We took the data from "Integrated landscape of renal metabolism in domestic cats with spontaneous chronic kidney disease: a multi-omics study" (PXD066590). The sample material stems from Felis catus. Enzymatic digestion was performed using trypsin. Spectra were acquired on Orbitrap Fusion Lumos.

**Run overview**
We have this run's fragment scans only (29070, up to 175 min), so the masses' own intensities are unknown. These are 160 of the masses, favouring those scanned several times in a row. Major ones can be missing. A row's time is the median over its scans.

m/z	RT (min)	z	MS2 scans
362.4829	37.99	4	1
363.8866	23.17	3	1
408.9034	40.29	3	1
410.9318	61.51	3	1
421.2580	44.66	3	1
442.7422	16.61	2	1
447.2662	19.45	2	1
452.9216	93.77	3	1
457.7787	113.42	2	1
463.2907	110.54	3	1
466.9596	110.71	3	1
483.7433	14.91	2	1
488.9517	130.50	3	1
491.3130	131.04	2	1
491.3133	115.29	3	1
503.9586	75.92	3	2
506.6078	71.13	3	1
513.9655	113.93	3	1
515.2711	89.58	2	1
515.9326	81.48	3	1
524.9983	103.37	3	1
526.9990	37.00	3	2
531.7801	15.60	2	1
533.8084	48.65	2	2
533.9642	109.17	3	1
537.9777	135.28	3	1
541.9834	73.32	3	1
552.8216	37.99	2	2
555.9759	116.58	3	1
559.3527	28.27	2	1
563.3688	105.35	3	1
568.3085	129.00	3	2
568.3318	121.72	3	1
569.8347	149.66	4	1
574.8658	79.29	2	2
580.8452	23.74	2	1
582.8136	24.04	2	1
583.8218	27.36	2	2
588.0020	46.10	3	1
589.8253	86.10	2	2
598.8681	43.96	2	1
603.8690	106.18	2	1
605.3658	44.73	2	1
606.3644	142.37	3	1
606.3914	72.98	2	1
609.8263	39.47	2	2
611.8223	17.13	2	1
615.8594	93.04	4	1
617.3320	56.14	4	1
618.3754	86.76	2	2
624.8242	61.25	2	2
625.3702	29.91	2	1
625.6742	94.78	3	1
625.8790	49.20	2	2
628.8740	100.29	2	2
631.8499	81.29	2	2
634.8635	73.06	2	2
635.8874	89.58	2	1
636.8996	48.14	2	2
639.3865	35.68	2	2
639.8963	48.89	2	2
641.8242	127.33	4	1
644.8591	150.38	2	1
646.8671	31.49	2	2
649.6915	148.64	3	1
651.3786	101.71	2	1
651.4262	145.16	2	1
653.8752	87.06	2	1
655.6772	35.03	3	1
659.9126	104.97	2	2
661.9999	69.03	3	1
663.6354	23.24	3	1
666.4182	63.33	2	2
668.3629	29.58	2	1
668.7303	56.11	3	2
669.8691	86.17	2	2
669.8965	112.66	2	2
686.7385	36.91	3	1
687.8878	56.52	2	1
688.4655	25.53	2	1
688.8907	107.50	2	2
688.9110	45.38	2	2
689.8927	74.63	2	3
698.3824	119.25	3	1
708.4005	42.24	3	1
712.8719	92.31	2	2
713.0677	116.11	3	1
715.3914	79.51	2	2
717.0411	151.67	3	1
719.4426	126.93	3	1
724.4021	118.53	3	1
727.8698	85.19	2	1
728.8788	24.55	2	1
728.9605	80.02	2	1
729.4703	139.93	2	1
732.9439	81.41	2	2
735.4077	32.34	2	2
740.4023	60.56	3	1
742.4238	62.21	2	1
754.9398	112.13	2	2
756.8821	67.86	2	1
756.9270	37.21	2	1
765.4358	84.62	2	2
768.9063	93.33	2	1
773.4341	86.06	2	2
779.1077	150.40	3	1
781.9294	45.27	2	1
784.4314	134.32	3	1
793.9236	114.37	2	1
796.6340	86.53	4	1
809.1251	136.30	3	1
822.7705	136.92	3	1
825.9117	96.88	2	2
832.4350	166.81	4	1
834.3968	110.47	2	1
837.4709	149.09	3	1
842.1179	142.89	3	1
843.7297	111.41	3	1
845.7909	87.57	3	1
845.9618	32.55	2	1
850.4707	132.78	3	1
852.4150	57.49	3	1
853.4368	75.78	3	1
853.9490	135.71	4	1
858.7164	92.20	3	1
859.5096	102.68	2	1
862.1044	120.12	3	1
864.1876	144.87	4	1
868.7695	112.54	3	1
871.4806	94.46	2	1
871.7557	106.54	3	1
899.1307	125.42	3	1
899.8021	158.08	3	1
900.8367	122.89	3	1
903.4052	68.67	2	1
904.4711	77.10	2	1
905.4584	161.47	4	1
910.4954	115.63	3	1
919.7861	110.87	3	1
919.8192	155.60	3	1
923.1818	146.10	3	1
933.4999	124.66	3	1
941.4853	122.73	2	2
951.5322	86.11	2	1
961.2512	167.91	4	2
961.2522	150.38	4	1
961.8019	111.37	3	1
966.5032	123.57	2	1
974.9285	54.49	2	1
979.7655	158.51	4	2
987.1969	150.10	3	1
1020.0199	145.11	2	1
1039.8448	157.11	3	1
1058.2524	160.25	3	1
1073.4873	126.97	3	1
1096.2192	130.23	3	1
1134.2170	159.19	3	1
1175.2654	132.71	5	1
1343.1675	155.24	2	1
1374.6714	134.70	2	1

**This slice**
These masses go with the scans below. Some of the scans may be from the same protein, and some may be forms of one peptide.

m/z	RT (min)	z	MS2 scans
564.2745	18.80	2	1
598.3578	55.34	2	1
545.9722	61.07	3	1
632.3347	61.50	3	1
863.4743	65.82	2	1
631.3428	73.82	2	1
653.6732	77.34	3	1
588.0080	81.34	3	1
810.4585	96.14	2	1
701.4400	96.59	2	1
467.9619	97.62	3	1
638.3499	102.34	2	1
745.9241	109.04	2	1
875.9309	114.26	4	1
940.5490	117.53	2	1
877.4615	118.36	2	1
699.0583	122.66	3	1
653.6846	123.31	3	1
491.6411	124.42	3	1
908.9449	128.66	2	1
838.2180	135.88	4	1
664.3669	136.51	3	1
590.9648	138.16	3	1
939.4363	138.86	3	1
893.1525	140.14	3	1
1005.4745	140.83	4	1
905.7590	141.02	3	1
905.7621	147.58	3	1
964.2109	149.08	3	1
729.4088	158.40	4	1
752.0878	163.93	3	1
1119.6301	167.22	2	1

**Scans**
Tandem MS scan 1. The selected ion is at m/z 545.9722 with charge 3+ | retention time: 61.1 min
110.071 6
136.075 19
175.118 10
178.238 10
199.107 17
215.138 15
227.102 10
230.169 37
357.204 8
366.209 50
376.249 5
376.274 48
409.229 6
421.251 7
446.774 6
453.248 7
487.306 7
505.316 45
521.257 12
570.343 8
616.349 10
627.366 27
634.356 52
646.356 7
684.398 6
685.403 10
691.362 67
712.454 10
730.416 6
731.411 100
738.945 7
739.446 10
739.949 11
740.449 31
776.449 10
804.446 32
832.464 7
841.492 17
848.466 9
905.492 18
Fragment assignments: 376.274 y1; 505.316 y2; 731.411 y4; 366.209 y4++; 832.464 y5; 521.257 b3; 691.362 b5; 804.446 b6; 905.492 b7; 487.306 y2-H2O; 616.349 y3-H2O; 357.204 y4-H2O++; 570.343 b4-CH4SO; 627.366 b5-CH4SO; 740.449 b6-CH4SO; 841.492 b7-CH4SO; 776.449 a6; 199.107 int(TP); 215.138 int(LT); 227.102 int(PE); 230.169 cleaved tag
Possible peptides:
1) [TMT6plex]-M[Oxidation]SGLGLTPEEK[TMT6plex], firm
Source protein: Apoptosis inducing factor mitochondria associated 1 (AIFM1, A0ABI7W2A8)

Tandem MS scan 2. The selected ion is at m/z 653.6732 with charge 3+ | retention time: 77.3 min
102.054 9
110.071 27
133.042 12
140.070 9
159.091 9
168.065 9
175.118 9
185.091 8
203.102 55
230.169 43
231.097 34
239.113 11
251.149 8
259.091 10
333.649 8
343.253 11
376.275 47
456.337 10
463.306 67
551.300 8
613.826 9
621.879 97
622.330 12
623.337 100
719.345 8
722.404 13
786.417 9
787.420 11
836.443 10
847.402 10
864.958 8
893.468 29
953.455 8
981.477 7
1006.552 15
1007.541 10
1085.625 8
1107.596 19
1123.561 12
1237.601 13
Fragment assignments: 376.275 y1; 463.306 y2; 623.337 y3; 722.404 y4; 836.443 y5; 893.468 y6; 1006.552 y7; 1107.596 y8; 864.958 y13++; 231.097 b2; 953.455 b8; 1123.561 b10; 1237.601 b11; 613.826 y9-H2O++; 203.102 a2; 239.113 int(HT); 251.149 int(IH); 259.091 int(EE); 102.054 Imm-E; 110.071 Imm-H; 133.042 Imm-C(cam); 230.169 cleaved tag
Possible peptides:
1) TEEEIIHTLGNVC[Carbamidomethyl]SK[TMT6plex], firm
Source protein: Prosaposin (PSAP, A0ABI7YHN0)

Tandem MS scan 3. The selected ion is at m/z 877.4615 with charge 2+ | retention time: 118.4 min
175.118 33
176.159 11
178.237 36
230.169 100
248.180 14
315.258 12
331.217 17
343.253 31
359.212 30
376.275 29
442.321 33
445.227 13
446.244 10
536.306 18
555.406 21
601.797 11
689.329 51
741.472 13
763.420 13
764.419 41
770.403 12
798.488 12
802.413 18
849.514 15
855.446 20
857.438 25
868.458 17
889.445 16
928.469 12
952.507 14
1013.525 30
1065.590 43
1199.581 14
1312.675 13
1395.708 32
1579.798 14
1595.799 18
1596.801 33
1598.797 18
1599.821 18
Fragment assignments: 175.118 y1; 952.507 y8; 1065.590 y9; 1395.708 y12; 359.212 b1; 446.244 b2; 689.329 b4; 802.413 b5; 889.445 b6; 1579.798 b12; 331.217 a1; 868.458 precursor-H2O++; 230.169 cleaved tag
Possible peptides:
1) [TMT6plex]-ESQDISFTTLVER, firm
Source protein: glutamine--fructose-6-phosphate transaminase (isomerizing) (GFPT1, A0ABI7ZBA2)

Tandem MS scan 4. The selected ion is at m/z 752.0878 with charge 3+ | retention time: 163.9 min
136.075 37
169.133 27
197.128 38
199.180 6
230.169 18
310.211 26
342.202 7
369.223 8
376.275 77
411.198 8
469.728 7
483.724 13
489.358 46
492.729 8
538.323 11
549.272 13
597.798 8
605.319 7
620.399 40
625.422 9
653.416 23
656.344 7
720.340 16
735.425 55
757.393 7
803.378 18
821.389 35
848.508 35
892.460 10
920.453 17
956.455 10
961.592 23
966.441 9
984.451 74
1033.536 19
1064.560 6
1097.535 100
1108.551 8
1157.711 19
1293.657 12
Fragment assignments: 376.275 y1; 489.358 y2; 620.399 y3; 735.425 y4; 848.508 y5; 961.592 y6; 1157.711 y8; 605.319 b3; 720.340 b4; 821.389 b5; 984.451 b6; 1097.535 b7; 1293.657 b9; 656.344 b4-CH4SO; 757.393 b5-CH4SO; 803.378 b5-H2O; 920.453 b6-CH4SO; 966.441 b6-H2O; 1033.536 b7-CH4SO; 956.455 a6; 169.133 int(PV-CO); 197.128 int(PV); 310.211 int(LPV); 342.202 int(ILD); 538.323 int(PVILD); 136.075 Imm-Y; 230.169 cleaved tag
Possible peptides:
1) [TMT6plex]-EM[Oxidation]VDTYLPVILDMIK[TMT6plex], firm
Source protein: Prosaposin (PSAP, A0ABI7YHN0)

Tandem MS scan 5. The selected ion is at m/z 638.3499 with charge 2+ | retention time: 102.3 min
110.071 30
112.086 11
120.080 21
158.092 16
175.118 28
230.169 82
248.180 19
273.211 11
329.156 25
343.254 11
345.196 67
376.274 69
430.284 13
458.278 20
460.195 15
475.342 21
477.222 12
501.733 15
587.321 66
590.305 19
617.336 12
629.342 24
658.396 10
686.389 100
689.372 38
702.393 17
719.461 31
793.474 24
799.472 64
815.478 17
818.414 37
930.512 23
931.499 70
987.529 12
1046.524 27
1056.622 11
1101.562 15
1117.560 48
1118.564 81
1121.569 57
Fragment assignments: 175.118 y1; 477.222 y5; 590.305 y6; 689.372 y7; 818.414 y8; 931.499 y9; 345.196 b1; 458.278 b2; 587.321 b3; 686.389 b4; 799.472 b5; 930.512 b6; 987.529 b7; 158.092 y1-NH3; 329.156 y4-NH3; 460.195 y5-NH3; 430.284 a2; 658.396 a4; 629.342 precursor-H2O++; 112.086 Imm-R-NH3; 230.169 cleaved tag
Possible peptides:
1) [TMT6plex]-DIEVIMGGGR, firm
Source protein: Alkaline phosphatase, tissue-nonspecific isozyme (ALPL, Q29486)

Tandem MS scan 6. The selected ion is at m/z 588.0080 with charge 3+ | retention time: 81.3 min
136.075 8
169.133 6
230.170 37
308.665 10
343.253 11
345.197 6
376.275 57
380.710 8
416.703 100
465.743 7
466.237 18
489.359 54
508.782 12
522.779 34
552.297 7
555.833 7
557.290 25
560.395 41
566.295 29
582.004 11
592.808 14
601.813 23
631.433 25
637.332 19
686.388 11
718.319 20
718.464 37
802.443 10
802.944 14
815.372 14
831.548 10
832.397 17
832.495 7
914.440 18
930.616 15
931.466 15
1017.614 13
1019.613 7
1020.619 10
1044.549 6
Fragment assignments: 376.275 y1; 489.359 y2; 560.395 y3; 631.433 y4; 718.464 y5; 831.548 y6; 930.616 y7; 345.197 b1; 308.665 b3++; 832.397 b5; 416.703 b5++; 931.466 b6; 466.237 b6++; 1044.549 b7; 522.779 b7++; 566.295 b8++; 601.813 b9++; 637.332 b10++; 815.372 b5-NH3; 914.440 b6-NH3; 557.290 b8-H2O++; 592.808 b9-H2O++; 582.004 precursor-H2O+++; 230.170 cleaved tag
Possible peptides:
1) [TMT6plex]-DRDTDVLSAALK[TMT6plex], firm
Source protein: Coiled-coil domain containing 51 (CCDC51, A0ABI8ALV5)

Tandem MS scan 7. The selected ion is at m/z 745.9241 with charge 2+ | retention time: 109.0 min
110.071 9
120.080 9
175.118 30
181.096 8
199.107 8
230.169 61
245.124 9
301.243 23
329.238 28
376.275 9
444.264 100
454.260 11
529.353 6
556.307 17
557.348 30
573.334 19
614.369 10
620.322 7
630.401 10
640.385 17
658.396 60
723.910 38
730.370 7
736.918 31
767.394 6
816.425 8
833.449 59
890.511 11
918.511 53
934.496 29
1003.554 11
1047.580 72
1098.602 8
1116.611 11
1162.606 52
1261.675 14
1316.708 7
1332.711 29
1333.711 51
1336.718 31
Fragment assignments: 175.118 y1; 573.334 y5; 833.449 y7; 934.496 y8; 1047.580 y9; 1162.606 y10; 329.238 b1; 444.264 b2; 557.348 b3; 658.396 b4; 918.511 b6; 1116.611 b8; 245.124 y2-NH3; 556.307 y5-NH3; 816.425 y7-NH3; 640.385 b4-H2O; 1098.602 b8-H2O; 301.243 a1; 529.353 a3; 630.401 a4; 890.511 a6; 736.918 precursor-H2O++; 181.096 int(TP-H2O); 199.107 int(TP); 230.169 cleaved tag
Possible peptides:
1) [TMT6plex]-VDLTPYPTISR, firm
Source protein: maleylacetoacetate isomerase (GSTZ1, A0ABI7ZNH4)

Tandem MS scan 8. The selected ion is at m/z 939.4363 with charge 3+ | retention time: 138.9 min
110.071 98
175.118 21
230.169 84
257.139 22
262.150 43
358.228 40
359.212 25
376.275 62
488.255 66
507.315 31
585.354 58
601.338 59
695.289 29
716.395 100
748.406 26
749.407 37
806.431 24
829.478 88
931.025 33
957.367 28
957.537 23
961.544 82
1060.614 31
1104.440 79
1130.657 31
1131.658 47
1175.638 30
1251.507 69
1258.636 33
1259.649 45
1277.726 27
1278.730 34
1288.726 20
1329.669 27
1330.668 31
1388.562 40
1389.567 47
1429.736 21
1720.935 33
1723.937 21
Fragment assignments: 175.118 y1; 262.150 y2; 957.367 y7; 1104.440 y8; 1251.507 y9; 1388.562 y10; 358.228 b1; 585.354 b3; 716.395 b4; 829.478 b5; 957.537 b6; 1258.636 b9; 1329.669 b10; 110.071 Imm-H; 230.169 cleaved tag; 1259.649 b9 13C; 1330.668 b10 13C; 1389.567 y10 13C
Possible peptides:
1) [TMT6plex]-QLNMIQN[Deamidated]ADAVHFFC[Carbamidomethyl]NYEESR, good
Source protein: 4-aminobutyrate aminotransferase, mitochondrial (ABAT, A0ABI7WPM3)

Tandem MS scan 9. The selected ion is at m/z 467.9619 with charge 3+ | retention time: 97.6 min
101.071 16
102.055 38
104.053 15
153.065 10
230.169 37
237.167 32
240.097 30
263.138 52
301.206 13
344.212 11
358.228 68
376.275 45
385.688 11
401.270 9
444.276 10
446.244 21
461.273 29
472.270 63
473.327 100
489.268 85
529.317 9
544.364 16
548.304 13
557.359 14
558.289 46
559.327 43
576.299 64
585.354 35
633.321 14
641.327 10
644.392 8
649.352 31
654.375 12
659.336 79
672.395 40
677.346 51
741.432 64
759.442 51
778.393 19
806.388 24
Fragment assignments: 376.275 y1; 473.327 y2; 237.167 y2++; 544.364 y3; 446.244 b2; 559.327 b3; 759.442 b5; 741.432 b5-H2O; 102.055 Imm-E; 230.169 cleaved tag
Possible peptides:
1) [TMT6plex]-ESLLSVAPK[TMT6plex], firm
Source protein: 4-aminobutyrate aminotransferase, mitochondrial (ABAT, A0ABI7WPM3)

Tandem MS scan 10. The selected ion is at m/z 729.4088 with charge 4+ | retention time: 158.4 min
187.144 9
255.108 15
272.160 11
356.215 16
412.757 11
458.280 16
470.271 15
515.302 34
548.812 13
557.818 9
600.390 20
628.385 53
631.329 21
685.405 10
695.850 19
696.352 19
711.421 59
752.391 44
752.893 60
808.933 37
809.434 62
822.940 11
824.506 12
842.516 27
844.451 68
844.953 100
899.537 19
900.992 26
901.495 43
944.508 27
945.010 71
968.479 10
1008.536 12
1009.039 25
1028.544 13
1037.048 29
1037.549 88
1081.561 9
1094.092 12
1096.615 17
Fragment assignments: 470.271 y4; 631.329 y10++; 695.850 y11++; 752.391 y12++; 808.933 y13++; 844.451 y14++; 900.992 y15++; 944.508 y16++; 1008.536 y17++; 1037.048 y18++; 458.280 b2; 515.302 b3; 628.385 b4; 842.516 b6; 899.537 b7; 968.479 y8-NH3; 1081.561 y9-NH3; 1028.544 y18-NH3++; 711.421 b5-H2O; 824.506 b6-H2O; 1096.615 b9-H2O; 600.390 a4; 272.160 int(GIT); 356.215 int(IIE); 696.352 y11++ 13C; 752.893 y12++ 13C; 809.434 y13++ 13C; 844.953 y14++ 13C; 901.495 y15++ 13C; 1009.039 y17++ 13C
Possible peptides:
1) [TMT6plex]-IDGITIGQSLAIIEYLEETRPTPR, firm
Source protein: maleylacetoacetate isomerase (GSTZ1, A0ABI7ZNH4)

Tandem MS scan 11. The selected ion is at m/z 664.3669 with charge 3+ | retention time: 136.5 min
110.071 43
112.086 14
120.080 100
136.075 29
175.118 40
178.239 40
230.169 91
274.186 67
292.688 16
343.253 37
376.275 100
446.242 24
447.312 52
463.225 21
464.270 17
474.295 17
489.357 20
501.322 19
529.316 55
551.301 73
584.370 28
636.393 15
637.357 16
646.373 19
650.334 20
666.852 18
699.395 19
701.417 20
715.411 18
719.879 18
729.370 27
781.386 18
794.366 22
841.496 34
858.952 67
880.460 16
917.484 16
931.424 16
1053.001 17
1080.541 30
Fragment assignments: 376.275 y1; 447.312 y2; 584.370 y3; 292.688 y3++; 699.395 y4; 446.242 b2; 781.386 b5; 880.460 b6; 1080.541 b8; 110.071 Imm-H; 120.080 Imm-F; 230.169 cleaved tag
Possible peptides:
1) [TMT6plex]-TN[Deamidated]STFVEALVDHAK[TMT6plex], firm
Source protein: Prosaposin (PSAP, A0ABI7YHN0)

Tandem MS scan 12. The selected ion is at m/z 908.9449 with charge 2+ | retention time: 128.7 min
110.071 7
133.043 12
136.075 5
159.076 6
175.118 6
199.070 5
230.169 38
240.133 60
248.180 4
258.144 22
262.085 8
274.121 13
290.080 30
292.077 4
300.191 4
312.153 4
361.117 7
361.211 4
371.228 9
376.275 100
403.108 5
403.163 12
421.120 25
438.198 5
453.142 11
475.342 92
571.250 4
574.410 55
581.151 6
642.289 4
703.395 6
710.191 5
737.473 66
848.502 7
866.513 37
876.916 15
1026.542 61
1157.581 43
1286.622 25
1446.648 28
Fragment assignments: 376.275 y1; 475.342 y2; 574.410 y3; 737.473 y4; 866.513 y5; 1026.542 y6; 1157.581 y7; 1286.622 y8; 1446.648 y9; 159.076 b2; 258.144 b3; 371.228 b4; 848.502 y5-H2O; 240.133 b3-H2O; 642.289 b6-H2O; 262.085 int(C[Carbamidomethyl]E-CO); 274.121 int(LC[Carbamidomethyl]); 290.080 int(C[Carbamidomethyl]E); 292.077 int(MC[Carbamidomethyl]); 300.191 int(SVL); 403.108 int(C[Carbamidomethyl]EM-H2O); 403.163 int(LC[Carbamidomethyl]E); 421.120 int(C[Carbamidomethyl]EM); 453.142 int(C[Carbamidomethyl]EY); 581.151 int(C[Carbamidomethyl]EMC[Carbamidomethyl]); 133.043 Imm-C(cam); 136.075 Imm-Y; 230.169 cleaved tag
Possible peptides:
1) ASVLC[Carbamidomethyl]EMC[Carbamidomethyl]EYVVK[TMT6plex], firm
Source protein: Prosaposin (PSAP, A0ABI7YHN0)

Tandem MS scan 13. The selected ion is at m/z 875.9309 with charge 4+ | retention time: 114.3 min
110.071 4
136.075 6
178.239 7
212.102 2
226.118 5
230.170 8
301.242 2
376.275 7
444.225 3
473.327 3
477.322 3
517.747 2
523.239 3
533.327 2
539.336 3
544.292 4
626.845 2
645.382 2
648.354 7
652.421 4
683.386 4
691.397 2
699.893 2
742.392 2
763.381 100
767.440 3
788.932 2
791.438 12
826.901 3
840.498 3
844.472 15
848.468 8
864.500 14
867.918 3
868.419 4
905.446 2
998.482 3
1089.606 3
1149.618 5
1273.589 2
Fragment assignments: 376.275 y1; 539.336 y2; 652.421 y3; 767.440 y4; 864.500 y5; 1089.606 y7; 523.239 b7++; 1273.589 b9; 867.918 b14-H2O++; 110.071 Imm-H; 136.075 Imm-Y; 230.170 cleaved tag; 868.419 b14-H2O++ 13C
Possible peptides:
1) [TMT6plex]-GFHTEEDIDGLHATIEC[Carbamidomethyl]EQPQPDLYK[TMT6plex], good
Source protein: Phospholipid-transporting ATPase (ATP11A, A0ABI7YX21)

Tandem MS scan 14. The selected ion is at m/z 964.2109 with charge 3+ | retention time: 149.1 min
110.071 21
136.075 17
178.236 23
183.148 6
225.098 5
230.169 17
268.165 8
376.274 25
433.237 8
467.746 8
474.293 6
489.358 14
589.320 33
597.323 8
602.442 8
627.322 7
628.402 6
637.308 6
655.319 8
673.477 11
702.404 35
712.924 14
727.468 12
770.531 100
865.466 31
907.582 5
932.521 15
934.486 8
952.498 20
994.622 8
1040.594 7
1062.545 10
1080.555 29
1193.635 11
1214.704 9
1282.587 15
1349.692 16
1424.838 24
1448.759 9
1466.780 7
Fragment assignments: 376.274 y1; 489.358 y2; 602.442 y3; 673.477 y4; 770.531 y5; 907.582 y6; 994.622 y7; 1214.704 y9; 1424.838 y11; 712.924 y11++; 474.293 b2; 589.320 b3; 702.404 b4; 865.466 b5; 952.498 b6; 1080.555 b7; 1193.635 b8; 1466.780 b11; 934.486 b6-H2O; 1062.545 b7-H2O; 1349.692 b10-H2O; 1448.759 b11-H2O; 225.098 int(SH); 268.165 int(PIG); 655.319 int(PIGYSH); 110.071 Imm-H; 136.075 Imm-Y; 230.169 cleaved tag
Possible peptides:
1) [TMT6plex]-MLDLYSQISSVPIGYSHPALLK[TMT6plex], firm
Source protein: 4-aminobutyrate aminotransferase, mitochondrial (ABAT, A0ABI7WPM3)

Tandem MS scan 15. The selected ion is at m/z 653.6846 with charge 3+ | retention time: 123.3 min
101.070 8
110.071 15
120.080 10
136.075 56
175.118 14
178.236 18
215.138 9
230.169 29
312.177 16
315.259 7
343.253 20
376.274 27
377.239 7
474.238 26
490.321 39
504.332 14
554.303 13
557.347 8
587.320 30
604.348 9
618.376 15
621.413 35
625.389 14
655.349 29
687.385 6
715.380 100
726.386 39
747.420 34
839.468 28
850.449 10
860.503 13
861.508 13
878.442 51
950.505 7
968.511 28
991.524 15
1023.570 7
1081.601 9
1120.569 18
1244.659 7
Fragment assignments: 175.118 y1; 312.177 y2; 554.303 y4; 655.349 y5; 726.386 y6; 839.468 y7; 968.511 y8; 1081.601 y9; 1244.659 y10; 474.238 b2; 587.320 b3; 715.380 b4; 878.442 b5; 991.524 b6; 1120.569 b7; 950.505 y8-H2O; 687.385 a4; 850.449 a5; 215.138 int(TL); 101.070 Imm-Q; 110.071 Imm-H; 136.075 Imm-Y; 230.169 cleaved tag
Possible peptides:
1) [TMT6plex]-EDIQYLELATLEHR, firm
Source protein: Coiled-coil domain containing 51 (CCDC51, A0ABI8ALV5)

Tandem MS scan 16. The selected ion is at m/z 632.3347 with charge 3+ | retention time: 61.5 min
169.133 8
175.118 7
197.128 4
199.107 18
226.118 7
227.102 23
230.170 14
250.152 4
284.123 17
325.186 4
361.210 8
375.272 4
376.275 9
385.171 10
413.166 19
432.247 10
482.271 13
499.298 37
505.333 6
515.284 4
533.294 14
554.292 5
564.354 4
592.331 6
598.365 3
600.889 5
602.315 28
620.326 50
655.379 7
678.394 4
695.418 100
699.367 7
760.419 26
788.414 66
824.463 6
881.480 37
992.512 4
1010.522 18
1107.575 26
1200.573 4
Fragment assignments: 175.118 y1; 499.298 y4; 250.152 y4++; 598.365 y5; 695.418 y6; 824.463 y7; 881.480 y8; 1010.522 y9; 1107.575 y10; 554.292 y10++; 361.210 b1; 432.247 b2; 533.294 b3; 620.326 b4; 788.414 b6; 1200.573 b10; 482.271 y4-NH3; 678.394 y6-NH3; 992.512 y9-H2O; 515.284 b3-H2O; 602.315 b4-H2O; 699.367 b5-H2O; 592.331 a4; 760.419 a6; 169.133 int(PV-CO); 197.128 int(PV); 199.107 int(PE-CO); 226.118 int(PQ); 227.102 int(PE); 284.123 int(PEG); 325.186 int(VPQ); 413.166 int(PEGE); 230.170 cleaved tag
Possible peptides:
1) [TMT6plex]-MATSPAPEGEPVPQVR, firm
Source protein: Apoptosis inducing factor mitochondria associated 1 (AIFM1, A0ABI7W2A8)

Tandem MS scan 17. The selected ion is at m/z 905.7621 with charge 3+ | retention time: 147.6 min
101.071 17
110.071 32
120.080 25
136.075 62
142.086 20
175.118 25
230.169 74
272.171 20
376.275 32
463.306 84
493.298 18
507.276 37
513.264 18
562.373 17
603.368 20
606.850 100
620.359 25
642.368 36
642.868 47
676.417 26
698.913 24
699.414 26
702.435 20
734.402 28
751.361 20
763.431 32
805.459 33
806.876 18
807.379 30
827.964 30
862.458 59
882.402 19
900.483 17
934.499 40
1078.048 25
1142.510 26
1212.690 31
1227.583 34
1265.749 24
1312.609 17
Fragment assignments: 175.118 y1; 272.171 y2; 507.276 b2; 620.359 b3; 734.402 b4; 862.458 b5; 1227.583 b8; 751.361 y6-CH4SO; 882.402 y7-CH4SO; 101.071 Imm-Q; 110.071 Imm-H; 136.075 Imm-Y; 230.169 cleaved tag
Possible peptides:
1) [TMT6plex]-NYINQYSDIAVQMMM[Oxidation]HMQPR, speculative
2) [TMT6plex]-NYINQYSDIAVQMMMHM[Oxidation]QPR, speculative
3) [TMT6plex]-NYINQYSDIAVQMM[Oxidation]MHMQPR, speculative
4) [TMT6plex]-NYINQYSDIAVQM[Oxidation]MMHMQPR, speculative
Too few site-determining ions to place the modification firmly.
Source protein: Prosaposin (PSAP, A0ABI7YHN0)

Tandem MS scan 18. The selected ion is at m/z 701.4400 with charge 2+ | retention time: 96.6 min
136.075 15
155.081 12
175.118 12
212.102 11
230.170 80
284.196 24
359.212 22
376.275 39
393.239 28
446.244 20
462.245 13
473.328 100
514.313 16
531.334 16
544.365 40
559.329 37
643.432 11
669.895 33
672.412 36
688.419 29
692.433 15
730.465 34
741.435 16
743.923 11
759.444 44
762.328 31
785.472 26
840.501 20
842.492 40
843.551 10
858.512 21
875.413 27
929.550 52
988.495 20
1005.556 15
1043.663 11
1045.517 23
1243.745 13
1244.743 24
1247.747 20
Same neutral mass as scan 9, in a different charge state. The peaks in common include scan 9's b2, b3, b5, y1, y2 and y3.
Fragment assignments: 376.275 y1; 473.328 y2; 544.365 y3; 643.432 y4; 730.465 y5; 843.551 y6; 1043.663 y8; 359.212 b1; 446.244 b2; 559.329 b3; 672.412 b4; 759.444 b5; 858.512 b6; 929.550 b7; 741.435 b5-H2O; 840.501 b6-H2O; 531.334 a3; 692.433 precursor-H2O++; 230.170 cleaved tag
Possible peptides:
1) [TMT6plex]-ESLLSVAPK[TMT6plex], firm
Source protein: 4-aminobutyrate aminotransferase, mitochondrial (ABAT, A0ABI7WPM3)

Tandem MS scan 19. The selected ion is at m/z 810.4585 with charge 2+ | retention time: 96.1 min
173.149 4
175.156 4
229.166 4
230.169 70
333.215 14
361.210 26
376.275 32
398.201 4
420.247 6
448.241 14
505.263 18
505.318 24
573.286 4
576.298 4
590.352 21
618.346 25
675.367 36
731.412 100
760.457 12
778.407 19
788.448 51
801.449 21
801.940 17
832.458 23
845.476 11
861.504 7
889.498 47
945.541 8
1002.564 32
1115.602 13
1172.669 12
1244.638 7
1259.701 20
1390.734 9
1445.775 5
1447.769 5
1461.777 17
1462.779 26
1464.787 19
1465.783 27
Compared with scan 1, the neutral mass is about 15.99 Da lighter. Shared peaks include that scan's y1, y2, y4 and y5. Shifted by that mass: that scan's b3 to 505.263, b5 to 675.367, b6 to 788.448, b7 to 889.498.
Fragment assignments: 376.275 y1; 505.318 y2; 731.412 y4; 832.458 y5; 945.541 y6; 1002.564 y7; 1172.669 y9; 1259.701 y10; 361.210 b1; 448.241 b2; 505.263 b3; 618.346 b4; 675.367 b5; 788.448 b6; 889.498 b7; 1115.602 b9; 1244.638 b10; 333.215 a1; 420.247 a2; 590.352 a4; 760.457 a6; 861.504 a7; 801.449 precursor-H2O++; 801.940 precursor-NH3++; 230.169 cleaved tag
Possible peptides:
1) [TMT6plex]-MSGLGLTPEEK[TMT6plex], firm
Source protein: Apoptosis inducing factor mitochondria associated 1 (AIFM1, A0ABI7W2A8)

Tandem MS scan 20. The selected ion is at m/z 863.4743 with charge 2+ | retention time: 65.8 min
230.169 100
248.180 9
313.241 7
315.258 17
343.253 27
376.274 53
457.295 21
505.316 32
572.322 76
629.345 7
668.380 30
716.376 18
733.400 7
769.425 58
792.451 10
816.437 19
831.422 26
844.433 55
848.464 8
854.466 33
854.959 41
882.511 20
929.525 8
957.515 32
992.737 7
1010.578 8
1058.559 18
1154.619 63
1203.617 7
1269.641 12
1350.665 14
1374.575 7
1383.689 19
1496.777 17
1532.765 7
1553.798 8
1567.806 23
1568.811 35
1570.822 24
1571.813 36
Fragment assignments: 376.274 y1; 505.316 y2; 668.380 y3; 769.425 y4; 882.511 y5; 1154.619 y8; 1269.641 y9; 1383.689 y10; 343.253 b1; 457.295 b2; 572.322 b3; 629.345 b4; 716.376 b5; 844.433 b6; 957.515 b7; 1058.559 b8; 1350.665 b10; 1203.617 b9-H2O; 315.258 a1; 816.437 a6; 929.525 a7; 854.466 precursor-H2O++; 854.959 precursor-NH3++; 230.169 cleaved tag
Possible peptides:
1) [TMT6plex]-LNDGSQITYEK[TMT6plex], firm
Source protein: Apoptosis inducing factor mitochondria associated 1 (AIFM1, A0ABI7W2A8)

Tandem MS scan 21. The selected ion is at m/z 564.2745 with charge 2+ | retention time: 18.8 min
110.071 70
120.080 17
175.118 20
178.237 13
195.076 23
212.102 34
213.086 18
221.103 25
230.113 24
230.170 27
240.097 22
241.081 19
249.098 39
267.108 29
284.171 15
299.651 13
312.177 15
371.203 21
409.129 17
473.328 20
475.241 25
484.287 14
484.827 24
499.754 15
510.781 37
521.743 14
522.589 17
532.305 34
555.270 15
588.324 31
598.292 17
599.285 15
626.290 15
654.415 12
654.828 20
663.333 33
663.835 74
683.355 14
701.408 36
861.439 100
Fragment assignments: 175.118 y1; 312.177 y2; 475.241 y3; 588.324 y4; 701.408 y5; 861.439 y6; 499.754 y7++; 267.108 b2; 249.098 b2-H2O; 409.129 b3-H2O; 555.270 precursor-H2O++; 110.071 Imm-H
Possible peptides:
1) EHC[Carbamidomethyl]LLYHR, firm
Source protein: Ectonucleotide pyrophosphatase/phosphodiesterase family member 3 (ENPP3, A0ABI7XG65)

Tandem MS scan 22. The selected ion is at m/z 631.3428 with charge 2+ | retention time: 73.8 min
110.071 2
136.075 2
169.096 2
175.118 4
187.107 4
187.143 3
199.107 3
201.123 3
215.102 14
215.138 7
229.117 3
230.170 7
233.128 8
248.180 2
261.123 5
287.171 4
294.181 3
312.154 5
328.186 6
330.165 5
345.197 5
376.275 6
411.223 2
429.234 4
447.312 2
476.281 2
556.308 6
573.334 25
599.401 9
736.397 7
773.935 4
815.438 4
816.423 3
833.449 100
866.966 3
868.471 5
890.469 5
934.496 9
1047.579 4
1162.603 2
Compared with scan 7, this peptide measures about 229.16 Da lighter. Recurring here: scan 7's y1, y5, y7, y8, y9 and y10. Shifted by that mass: that scan's b2 to 215.102, b3 to 328.186, b4 to 429.234.
Fragment assignments: 175.118 y1; 476.281 y4; 573.334 y5; 287.171 y5++; 736.397 y6; 833.449 y7; 934.496 y8; 1047.579 y9; 1162.603 y10; 215.102 b2; 328.186 b3; 429.234 b4; 556.308 y5-NH3; 815.438 y7-H2O; 816.423 y7-NH3; 411.223 b4-H2O; 187.107 a2; 187.143 int(LT-CO); 199.107 int(TP); 201.123 int(IS); 215.138 int(LT); 229.117 int(DL); 233.128 int(PY-CO); 261.123 int(PY); 312.154 int(DLT-H2O); 330.165 int(DLT); 136.075 Imm-Y
Possible peptides:
1) VDLTPYPTISR, firm
Source protein: maleylacetoacetate isomerase (GSTZ1, A0ABI7ZNH4)

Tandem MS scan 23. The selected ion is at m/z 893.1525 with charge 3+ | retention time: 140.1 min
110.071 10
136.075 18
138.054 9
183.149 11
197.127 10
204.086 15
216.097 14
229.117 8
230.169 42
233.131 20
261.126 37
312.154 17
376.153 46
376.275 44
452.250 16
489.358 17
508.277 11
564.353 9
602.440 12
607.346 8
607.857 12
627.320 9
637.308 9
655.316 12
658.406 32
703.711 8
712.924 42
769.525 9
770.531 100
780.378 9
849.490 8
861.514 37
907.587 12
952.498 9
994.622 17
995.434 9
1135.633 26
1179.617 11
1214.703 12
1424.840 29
Compared with scan 14, the neutral mass is about 213.18 Da lighter. The peaks in common include that scan's y2, y3, y5, y6, y7, y9, y11 and y11++. Shifted by that mass: that scan's b3 to 376.153.
Fragment assignments: 376.275 y1; 489.358 y2; 602.440 y3; 770.531 y5; 907.587 y6; 994.622 y7; 1214.703 y9; 607.857 y9++; 1424.840 y11; 712.924 y11++; 849.490 y14++; 261.126 b2; 376.153 b3; 197.127 b2-CH4SO; 312.154 b3-CH4SO; 233.131 a2; 216.097 int(SQ); 229.117 int(LD); 655.316 int(PIGYSH); 110.071 Imm-H; 136.075 Imm-Y; 230.169 cleaved tag
Possible peptides:
1) M[Oxidation]LDLYSQISSVPIGYSHPALLK[TMT6plex], firm
Source protein: 4-aminobutyrate aminotransferase, mitochondrial (ABAT, A0ABI7WPM3)

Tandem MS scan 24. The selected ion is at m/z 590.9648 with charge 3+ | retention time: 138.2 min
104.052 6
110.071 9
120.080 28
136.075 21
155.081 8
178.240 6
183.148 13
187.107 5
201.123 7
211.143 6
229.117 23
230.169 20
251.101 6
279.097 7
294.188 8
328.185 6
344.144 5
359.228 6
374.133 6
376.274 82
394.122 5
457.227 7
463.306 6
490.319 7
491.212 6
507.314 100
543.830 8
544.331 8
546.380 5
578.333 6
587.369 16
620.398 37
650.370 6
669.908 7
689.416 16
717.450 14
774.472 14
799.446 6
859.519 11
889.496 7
Fragment assignments: 376.274 y1; 507.314 y2; 620.398 y3; 717.450 y4; 359.228 y4++; 774.472 y5; 889.496 y6; 229.117 b2; 328.185 b3; 457.227 b4; 201.123 a2; 155.081 int(GP); 183.148 int(PL-CO); 211.143 int(PL); 251.101 int(DY-CO); 279.097 int(DY); 344.144 int(DVE); 394.122 int(DYD); 491.212 int(DVEF); 104.052 Imm-M; 120.080 Imm-F; 136.075 Imm-Y; 230.169 cleaved tag
Possible peptides:
1) IDVEFDYDGPLMK[TMT6plex], firm
Source protein: 4-aminobutyrate aminotransferase, mitochondrial (ABAT, A0ABI7WPM3)

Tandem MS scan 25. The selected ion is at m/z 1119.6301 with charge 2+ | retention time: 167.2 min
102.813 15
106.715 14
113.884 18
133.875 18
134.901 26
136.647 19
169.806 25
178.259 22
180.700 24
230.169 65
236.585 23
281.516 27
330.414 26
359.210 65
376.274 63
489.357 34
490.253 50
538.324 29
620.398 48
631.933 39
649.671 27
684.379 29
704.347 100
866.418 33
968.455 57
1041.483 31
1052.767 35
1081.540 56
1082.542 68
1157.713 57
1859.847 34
Compared with scan 4, the neutral mass is about 16.00 Da lighter. Shared peaks include that scan's y1, y2, y3 and y8. Shifted by that mass: that scan's b4 to 704.347, b6 to 968.455, b7 to 1081.540.
Fragment assignments: 376.274 y1; 489.357 y2; 620.398 y3; 1157.713 y8; 359.210 b1; 490.253 b2; 704.347 b4; 968.455 b6; 1081.540 b7; 538.324 int(PVILD); 230.169 cleaved tag; 1082.542 b7 13C
Possible peptides:
1) [TMT6plex]-EMVDTYLPVILDMIK[TMT6plex], firm
Source protein: Prosaposin (PSAP, A0ABI7YHN0)

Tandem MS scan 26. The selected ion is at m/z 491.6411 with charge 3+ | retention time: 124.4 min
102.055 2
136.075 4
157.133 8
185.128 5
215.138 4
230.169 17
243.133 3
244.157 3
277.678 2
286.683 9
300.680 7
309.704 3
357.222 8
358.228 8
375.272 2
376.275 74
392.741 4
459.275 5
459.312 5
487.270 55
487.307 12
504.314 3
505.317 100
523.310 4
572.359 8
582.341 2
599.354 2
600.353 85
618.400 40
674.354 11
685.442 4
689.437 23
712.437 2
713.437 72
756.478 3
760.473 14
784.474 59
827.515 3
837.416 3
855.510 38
Fragment assignments: 376.275 y1; 505.317 y2; 618.400 y3; 309.704 y3++; 689.437 y4; 760.473 y5; 358.228 b1; 487.270 b2; 600.353 b3; 713.437 b4; 784.474 b5; 855.510 b6; 487.307 y2-H2O; 244.157 y2-H2O++; 582.341 b3-H2O; 459.275 a2; 572.359 a3; 685.442 a4; 756.478 a5; 827.515 a6; 157.133 int(LA-CO); 185.128 int(LA); 215.138 int(EI-CO); 243.133 int(EI); 102.055 Imm-E; 230.169 cleaved tag
Possible peptides:
1) [TMT6plex]-QEILAALEK[TMT6plex], firm
Source protein: Prosaposin (PSAP, A0ABI7YHN0)

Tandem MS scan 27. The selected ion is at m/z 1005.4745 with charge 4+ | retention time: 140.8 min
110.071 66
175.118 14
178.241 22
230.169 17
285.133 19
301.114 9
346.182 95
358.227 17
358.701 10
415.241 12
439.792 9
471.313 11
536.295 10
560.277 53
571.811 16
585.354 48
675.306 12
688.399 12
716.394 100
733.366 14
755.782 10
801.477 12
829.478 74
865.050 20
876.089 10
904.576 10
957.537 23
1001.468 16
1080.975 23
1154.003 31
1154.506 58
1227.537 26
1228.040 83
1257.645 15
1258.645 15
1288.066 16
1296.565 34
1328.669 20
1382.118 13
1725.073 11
Fragment assignments: 175.118 y1; 346.182 y3; 560.277 y5; 675.306 y6; 1154.003 y19++; 1227.537 y20++; 358.227 b1; 471.313 b2; 585.354 b3; 716.394 b4; 829.478 b5; 957.537 b6; 1257.645 b9; 1328.669 b10; 1001.468 b15-NH3++; 688.399 a4; 285.133 int(HF); 301.114 int(NAD); 110.071 Imm-H; 230.169 cleaved tag; 1154.506 y19++ 13C; 1228.040 y20++ 13C; 1258.645 b9 13C
Possible peptides:
1) [TMT6plex]-QLNMIQNADAVHFFC[Carbamidomethyl]NYEESRGNYLVDVDGNR via the M+1 peak, fair
2) [TMT6plex]-QLNMIQNADAVHFFC[Carbamidomethyl]NYEESRGN[Deamidated]YLVDVDGNR, speculative
3) [TMT6plex]-QLNMIQNADAVHFFC[Carbamidomethyl]N[Deamidated]YEESRGNYLVDVDGNR, speculative
Source protein: 4-aminobutyrate aminotransferase, mitochondrial (ABAT, A0ABI7WPM3)

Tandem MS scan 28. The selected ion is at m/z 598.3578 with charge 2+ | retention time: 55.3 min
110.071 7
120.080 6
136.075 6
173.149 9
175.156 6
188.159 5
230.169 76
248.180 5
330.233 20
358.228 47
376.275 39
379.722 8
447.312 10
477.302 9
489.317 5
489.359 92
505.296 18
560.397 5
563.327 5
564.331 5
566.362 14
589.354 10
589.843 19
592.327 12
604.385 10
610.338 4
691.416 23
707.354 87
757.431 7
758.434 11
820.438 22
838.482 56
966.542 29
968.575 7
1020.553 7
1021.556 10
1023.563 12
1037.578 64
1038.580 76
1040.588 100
Fragment assignments: nothing assigned
Possible peptides: unknown

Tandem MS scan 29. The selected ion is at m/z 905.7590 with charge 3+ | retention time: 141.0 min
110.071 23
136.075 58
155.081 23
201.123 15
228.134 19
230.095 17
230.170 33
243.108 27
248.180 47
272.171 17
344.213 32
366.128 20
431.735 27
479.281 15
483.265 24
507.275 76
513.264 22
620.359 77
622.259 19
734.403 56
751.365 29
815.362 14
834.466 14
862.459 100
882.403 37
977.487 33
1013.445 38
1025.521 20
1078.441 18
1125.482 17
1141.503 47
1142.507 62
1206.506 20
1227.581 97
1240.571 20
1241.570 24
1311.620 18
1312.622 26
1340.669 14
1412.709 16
Fragment assignments: 272.171 y2; 815.362 y6; 344.213 b1; 507.275 b2; 620.359 b3; 734.403 b4; 862.459 b5; 1025.521 b6; 1227.581 b8; 1340.669 b9; 483.265 y4-CH4SO; 751.365 y6-CH4SO; 882.403 y7-CH4SO; 1013.445 y8-CH4SO; 1141.503 y9-CH4SO; 1240.571 y10-CH4SO; 479.281 a2; 834.466 a5; 228.134 int(IN); 243.108 int(NQ); 366.128 int(YSD); 110.071 Imm-H; 136.075 Imm-Y; 230.170 cleaved tag; 1142.507 y9-CH4SO 13C; 1241.570 y10-CH4SO 13C
Possible peptides:
1) [TMT6plex]-NYINQYSDIAVQMMMHM[Oxidation]QPR, tentative
2) [TMT6plex]-NYINQYSDIAVQMMM[Oxidation]HMQPR, speculative
Too few site-determining ions to place the modification firmly.
Source protein: Prosaposin (PSAP, A0ABI7YHN0)

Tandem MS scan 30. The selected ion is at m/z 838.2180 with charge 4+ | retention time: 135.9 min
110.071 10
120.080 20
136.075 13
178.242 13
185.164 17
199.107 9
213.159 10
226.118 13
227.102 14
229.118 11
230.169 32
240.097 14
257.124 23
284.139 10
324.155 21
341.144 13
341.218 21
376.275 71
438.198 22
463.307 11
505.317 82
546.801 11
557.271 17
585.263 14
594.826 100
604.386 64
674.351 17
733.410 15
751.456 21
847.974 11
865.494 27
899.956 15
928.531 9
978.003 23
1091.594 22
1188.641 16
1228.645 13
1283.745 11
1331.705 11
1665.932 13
Fragment assignments: 376.275 y1; 505.317 y2; 604.386 y3; 751.456 y4; 865.494 y5; 1091.594 y7; 1188.641 y8; 594.826 y8++; 213.159 b2; 341.218 b3; 185.164 a2; 199.107 int(PE-CO); 226.118 int(QP); 227.102 int(PE); 229.118 int(VE); 257.124 int(QQ); 324.155 int(PPE); 341.144 int(PEN); 438.198 int(PPEN); 585.263 int(PPENF); 120.080 Imm-F; 230.169 cleaved tag
Possible peptides:
1) LVQQPQNASTFINRPALGILPPENFVEK[TMT6plex], good
Source protein: 4-aminobutyrate aminotransferase, mitochondrial (ABAT, A0ABI7WPM3)

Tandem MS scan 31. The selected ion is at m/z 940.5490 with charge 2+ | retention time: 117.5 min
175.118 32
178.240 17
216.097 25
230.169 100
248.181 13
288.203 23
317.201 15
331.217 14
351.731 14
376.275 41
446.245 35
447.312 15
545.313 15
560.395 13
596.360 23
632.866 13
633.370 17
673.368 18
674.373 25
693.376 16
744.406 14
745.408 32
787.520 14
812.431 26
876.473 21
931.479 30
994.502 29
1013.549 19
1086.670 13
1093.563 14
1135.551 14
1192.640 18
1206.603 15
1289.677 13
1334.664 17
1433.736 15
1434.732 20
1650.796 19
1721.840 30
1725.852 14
Fragment assignments: 376.275 y1; 447.312 y2; 560.395 y3; 787.520 y5; 1086.670 y8; 331.217 b1; 693.376 b4; 994.502 b7; 1093.563 b8; 1192.640 b9; 230.169 cleaved tag
Possible peptides:
1) [TMT6plex]-TFSQTAEVVQLAK[TMT6plex], firm
Source protein: Coiled-coil domain containing 51 (CCDC51, A0ABI8ALV5)

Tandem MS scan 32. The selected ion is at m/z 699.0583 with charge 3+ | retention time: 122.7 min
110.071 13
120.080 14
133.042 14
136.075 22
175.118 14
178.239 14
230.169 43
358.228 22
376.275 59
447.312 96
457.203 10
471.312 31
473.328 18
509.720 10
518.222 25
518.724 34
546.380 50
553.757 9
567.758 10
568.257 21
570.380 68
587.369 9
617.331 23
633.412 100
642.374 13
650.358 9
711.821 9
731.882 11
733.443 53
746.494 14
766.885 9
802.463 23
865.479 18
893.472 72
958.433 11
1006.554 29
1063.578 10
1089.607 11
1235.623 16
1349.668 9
Fragment assignments: 376.275 y1; 447.312 y2; 546.380 y3; 633.412 y4; 746.494 y5; 1089.607 y9; 358.228 b1; 471.312 b2; 570.380 b3; 733.443 b4; 893.472 b5; 1006.554 b6; 1063.578 b7; 1235.623 b9; 1349.668 b10; 865.479 a5; 133.042 Imm-C(cam); 136.075 Imm-Y; 230.169 cleaved tag
Possible peptides:
1) [TMT6plex]-QIVYC[Carbamidomethyl]IGGDNLSVAK[TMT6plex], firm
Source protein: 26S proteasome non-ATPase regulatory subunit 5 (PSMD5, A0ABI7X074)

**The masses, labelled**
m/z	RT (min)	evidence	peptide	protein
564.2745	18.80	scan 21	EHC[Carbamidomethyl]LLYHR	ENPP3
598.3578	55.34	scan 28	unknown	-
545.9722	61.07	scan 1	[TMT6plex]-M[Oxidation]SGLGLTPEEK[TMT6plex]	AIFM1
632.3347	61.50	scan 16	[TMT6plex]-MATSPAPEGEPVPQVR	AIFM1
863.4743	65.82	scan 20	[TMT6plex]-LNDGSQITYEK[TMT6plex]	AIFM1
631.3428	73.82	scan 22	VDLTPYPTISR	GSTZ1
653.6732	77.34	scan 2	TEEEIIHTLGNVC[Carbamidomethyl]SK[TMT6plex]	PSAP
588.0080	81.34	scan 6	[TMT6plex]-DRDTDVLSAALK[TMT6plex]	CCDC51
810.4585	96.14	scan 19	[TMT6plex]-MSGLGLTPEEK[TMT6plex]	AIFM1
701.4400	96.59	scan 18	[TMT6plex]-ESLLSVAPK[TMT6plex]	ABAT
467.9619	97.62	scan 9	[TMT6plex]-ESLLSVAPK[TMT6plex]	ABAT
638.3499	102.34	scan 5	[TMT6plex]-DIEVIMGGGR	ALPL
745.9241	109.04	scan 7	[TMT6plex]-VDLTPYPTISR	GSTZ1
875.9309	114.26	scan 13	[TMT6plex]-GFHTEEDIDGLHATIEC[Carbamidomethyl]EQPQPDLYK[TMT6plex]	ATP11A
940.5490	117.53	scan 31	[TMT6plex]-TFSQTAEVVQLAK[TMT6plex]	CCDC51
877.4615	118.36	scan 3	[TMT6plex]-ESQDISFTTLVER	GFPT1
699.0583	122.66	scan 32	[TMT6plex]-QIVYC[Carbamidomethyl]IGGDNLSVAK[TMT6plex]	PSMD5
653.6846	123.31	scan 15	[TMT6plex]-EDIQYLELATLEHR	CCDC51
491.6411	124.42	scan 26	[TMT6plex]-QEILAALEK[TMT6plex]	PSAP
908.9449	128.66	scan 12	ASVLC[Carbamidomethyl]EMC[Carbamidomethyl]EYVVK[TMT6plex]	PSAP
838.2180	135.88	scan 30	LVQQPQNASTFINRPALGILPPENFVEK[TMT6plex]	ABAT
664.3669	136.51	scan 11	[TMT6plex]-TN[Deamidated]STFVEALVDHAK[TMT6plex]	PSAP
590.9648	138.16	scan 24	IDVEFDYDGPLMK[TMT6plex]	ABAT
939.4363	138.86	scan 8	[TMT6plex]-QLNMIQN[Deamidated]ADAVHFFC[Carbamidomethyl]NYEESR	ABAT
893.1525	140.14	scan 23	M[Oxidation]LDLYSQISSVPIGYSHPALLK[TMT6plex]	ABAT
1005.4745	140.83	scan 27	[TMT6plex]-QLNMIQNADAVHFFC[Carbamidomethyl]NYEESRGNYLVDVDGNR via the M+1 peak (modification uncertain)	ABAT
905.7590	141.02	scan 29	[TMT6plex]-NYINQYSDIAVQMMMHM[Oxidation]QPR (site uncertain)	PSAP
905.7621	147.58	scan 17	[TMT6plex]-NYINQYSDIAVQMMM[Oxidation]HMQPR (site uncertain)	PSAP
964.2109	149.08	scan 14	[TMT6plex]-MLDLYSQISSVPIGYSHPALLK[TMT6plex]	ABAT
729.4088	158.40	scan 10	[TMT6plex]-IDGITIGQSLAIIEYLEETRPTPR	GSTZ1
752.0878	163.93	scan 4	[TMT6plex]-EM[Oxidation]VDTYLPVILDMIK[TMT6plex]	PSAP
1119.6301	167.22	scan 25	[TMT6plex]-EMVDTYLPVILDMIK[TMT6plex]	PSAP

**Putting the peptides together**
- Scans 1, 16, 19 and 20: 3 peptides of Apoptosis inducing factor mitochondria associated 1 (AIFM1, A0ABI7W2A8). These scans cover residues 116-126, 129-144 and 262-272 of its 630 residues.
- Scans 2, 4, 11, 12, 17, 25, 26 and 29: 6 peptides of Prosaposin (PSAP, A0ABI7YHN0). These scans cover residues 155-169, 261-274, 290-309, 358-370, 381-395 and 477-485 of its 571 residues.
- Scans 6, 15 and 31: 3 peptides of Coiled-coil domain containing 51 (CCDC51, A0ABI8ALV5). These scans cover residues 164-177, 313-324 and 350-362 of its 431 residues.
- Scans 7, 10 and 22: 2 peptides of maleylacetoacetate isomerase (GSTZ1, A0ABI7ZNH4). These scans cover residues 65-88 and 179-189 of its 217 residues.
- Scans 8, 9, 14, 18, 23, 24, 27 and 30: 6 peptides of 4-aminobutyrate aminotransferase, mitochondrial (ABAT, A0ABI7WPM3). These scans cover residues 35-47, 61-142 and 145-153 of its 584 residues.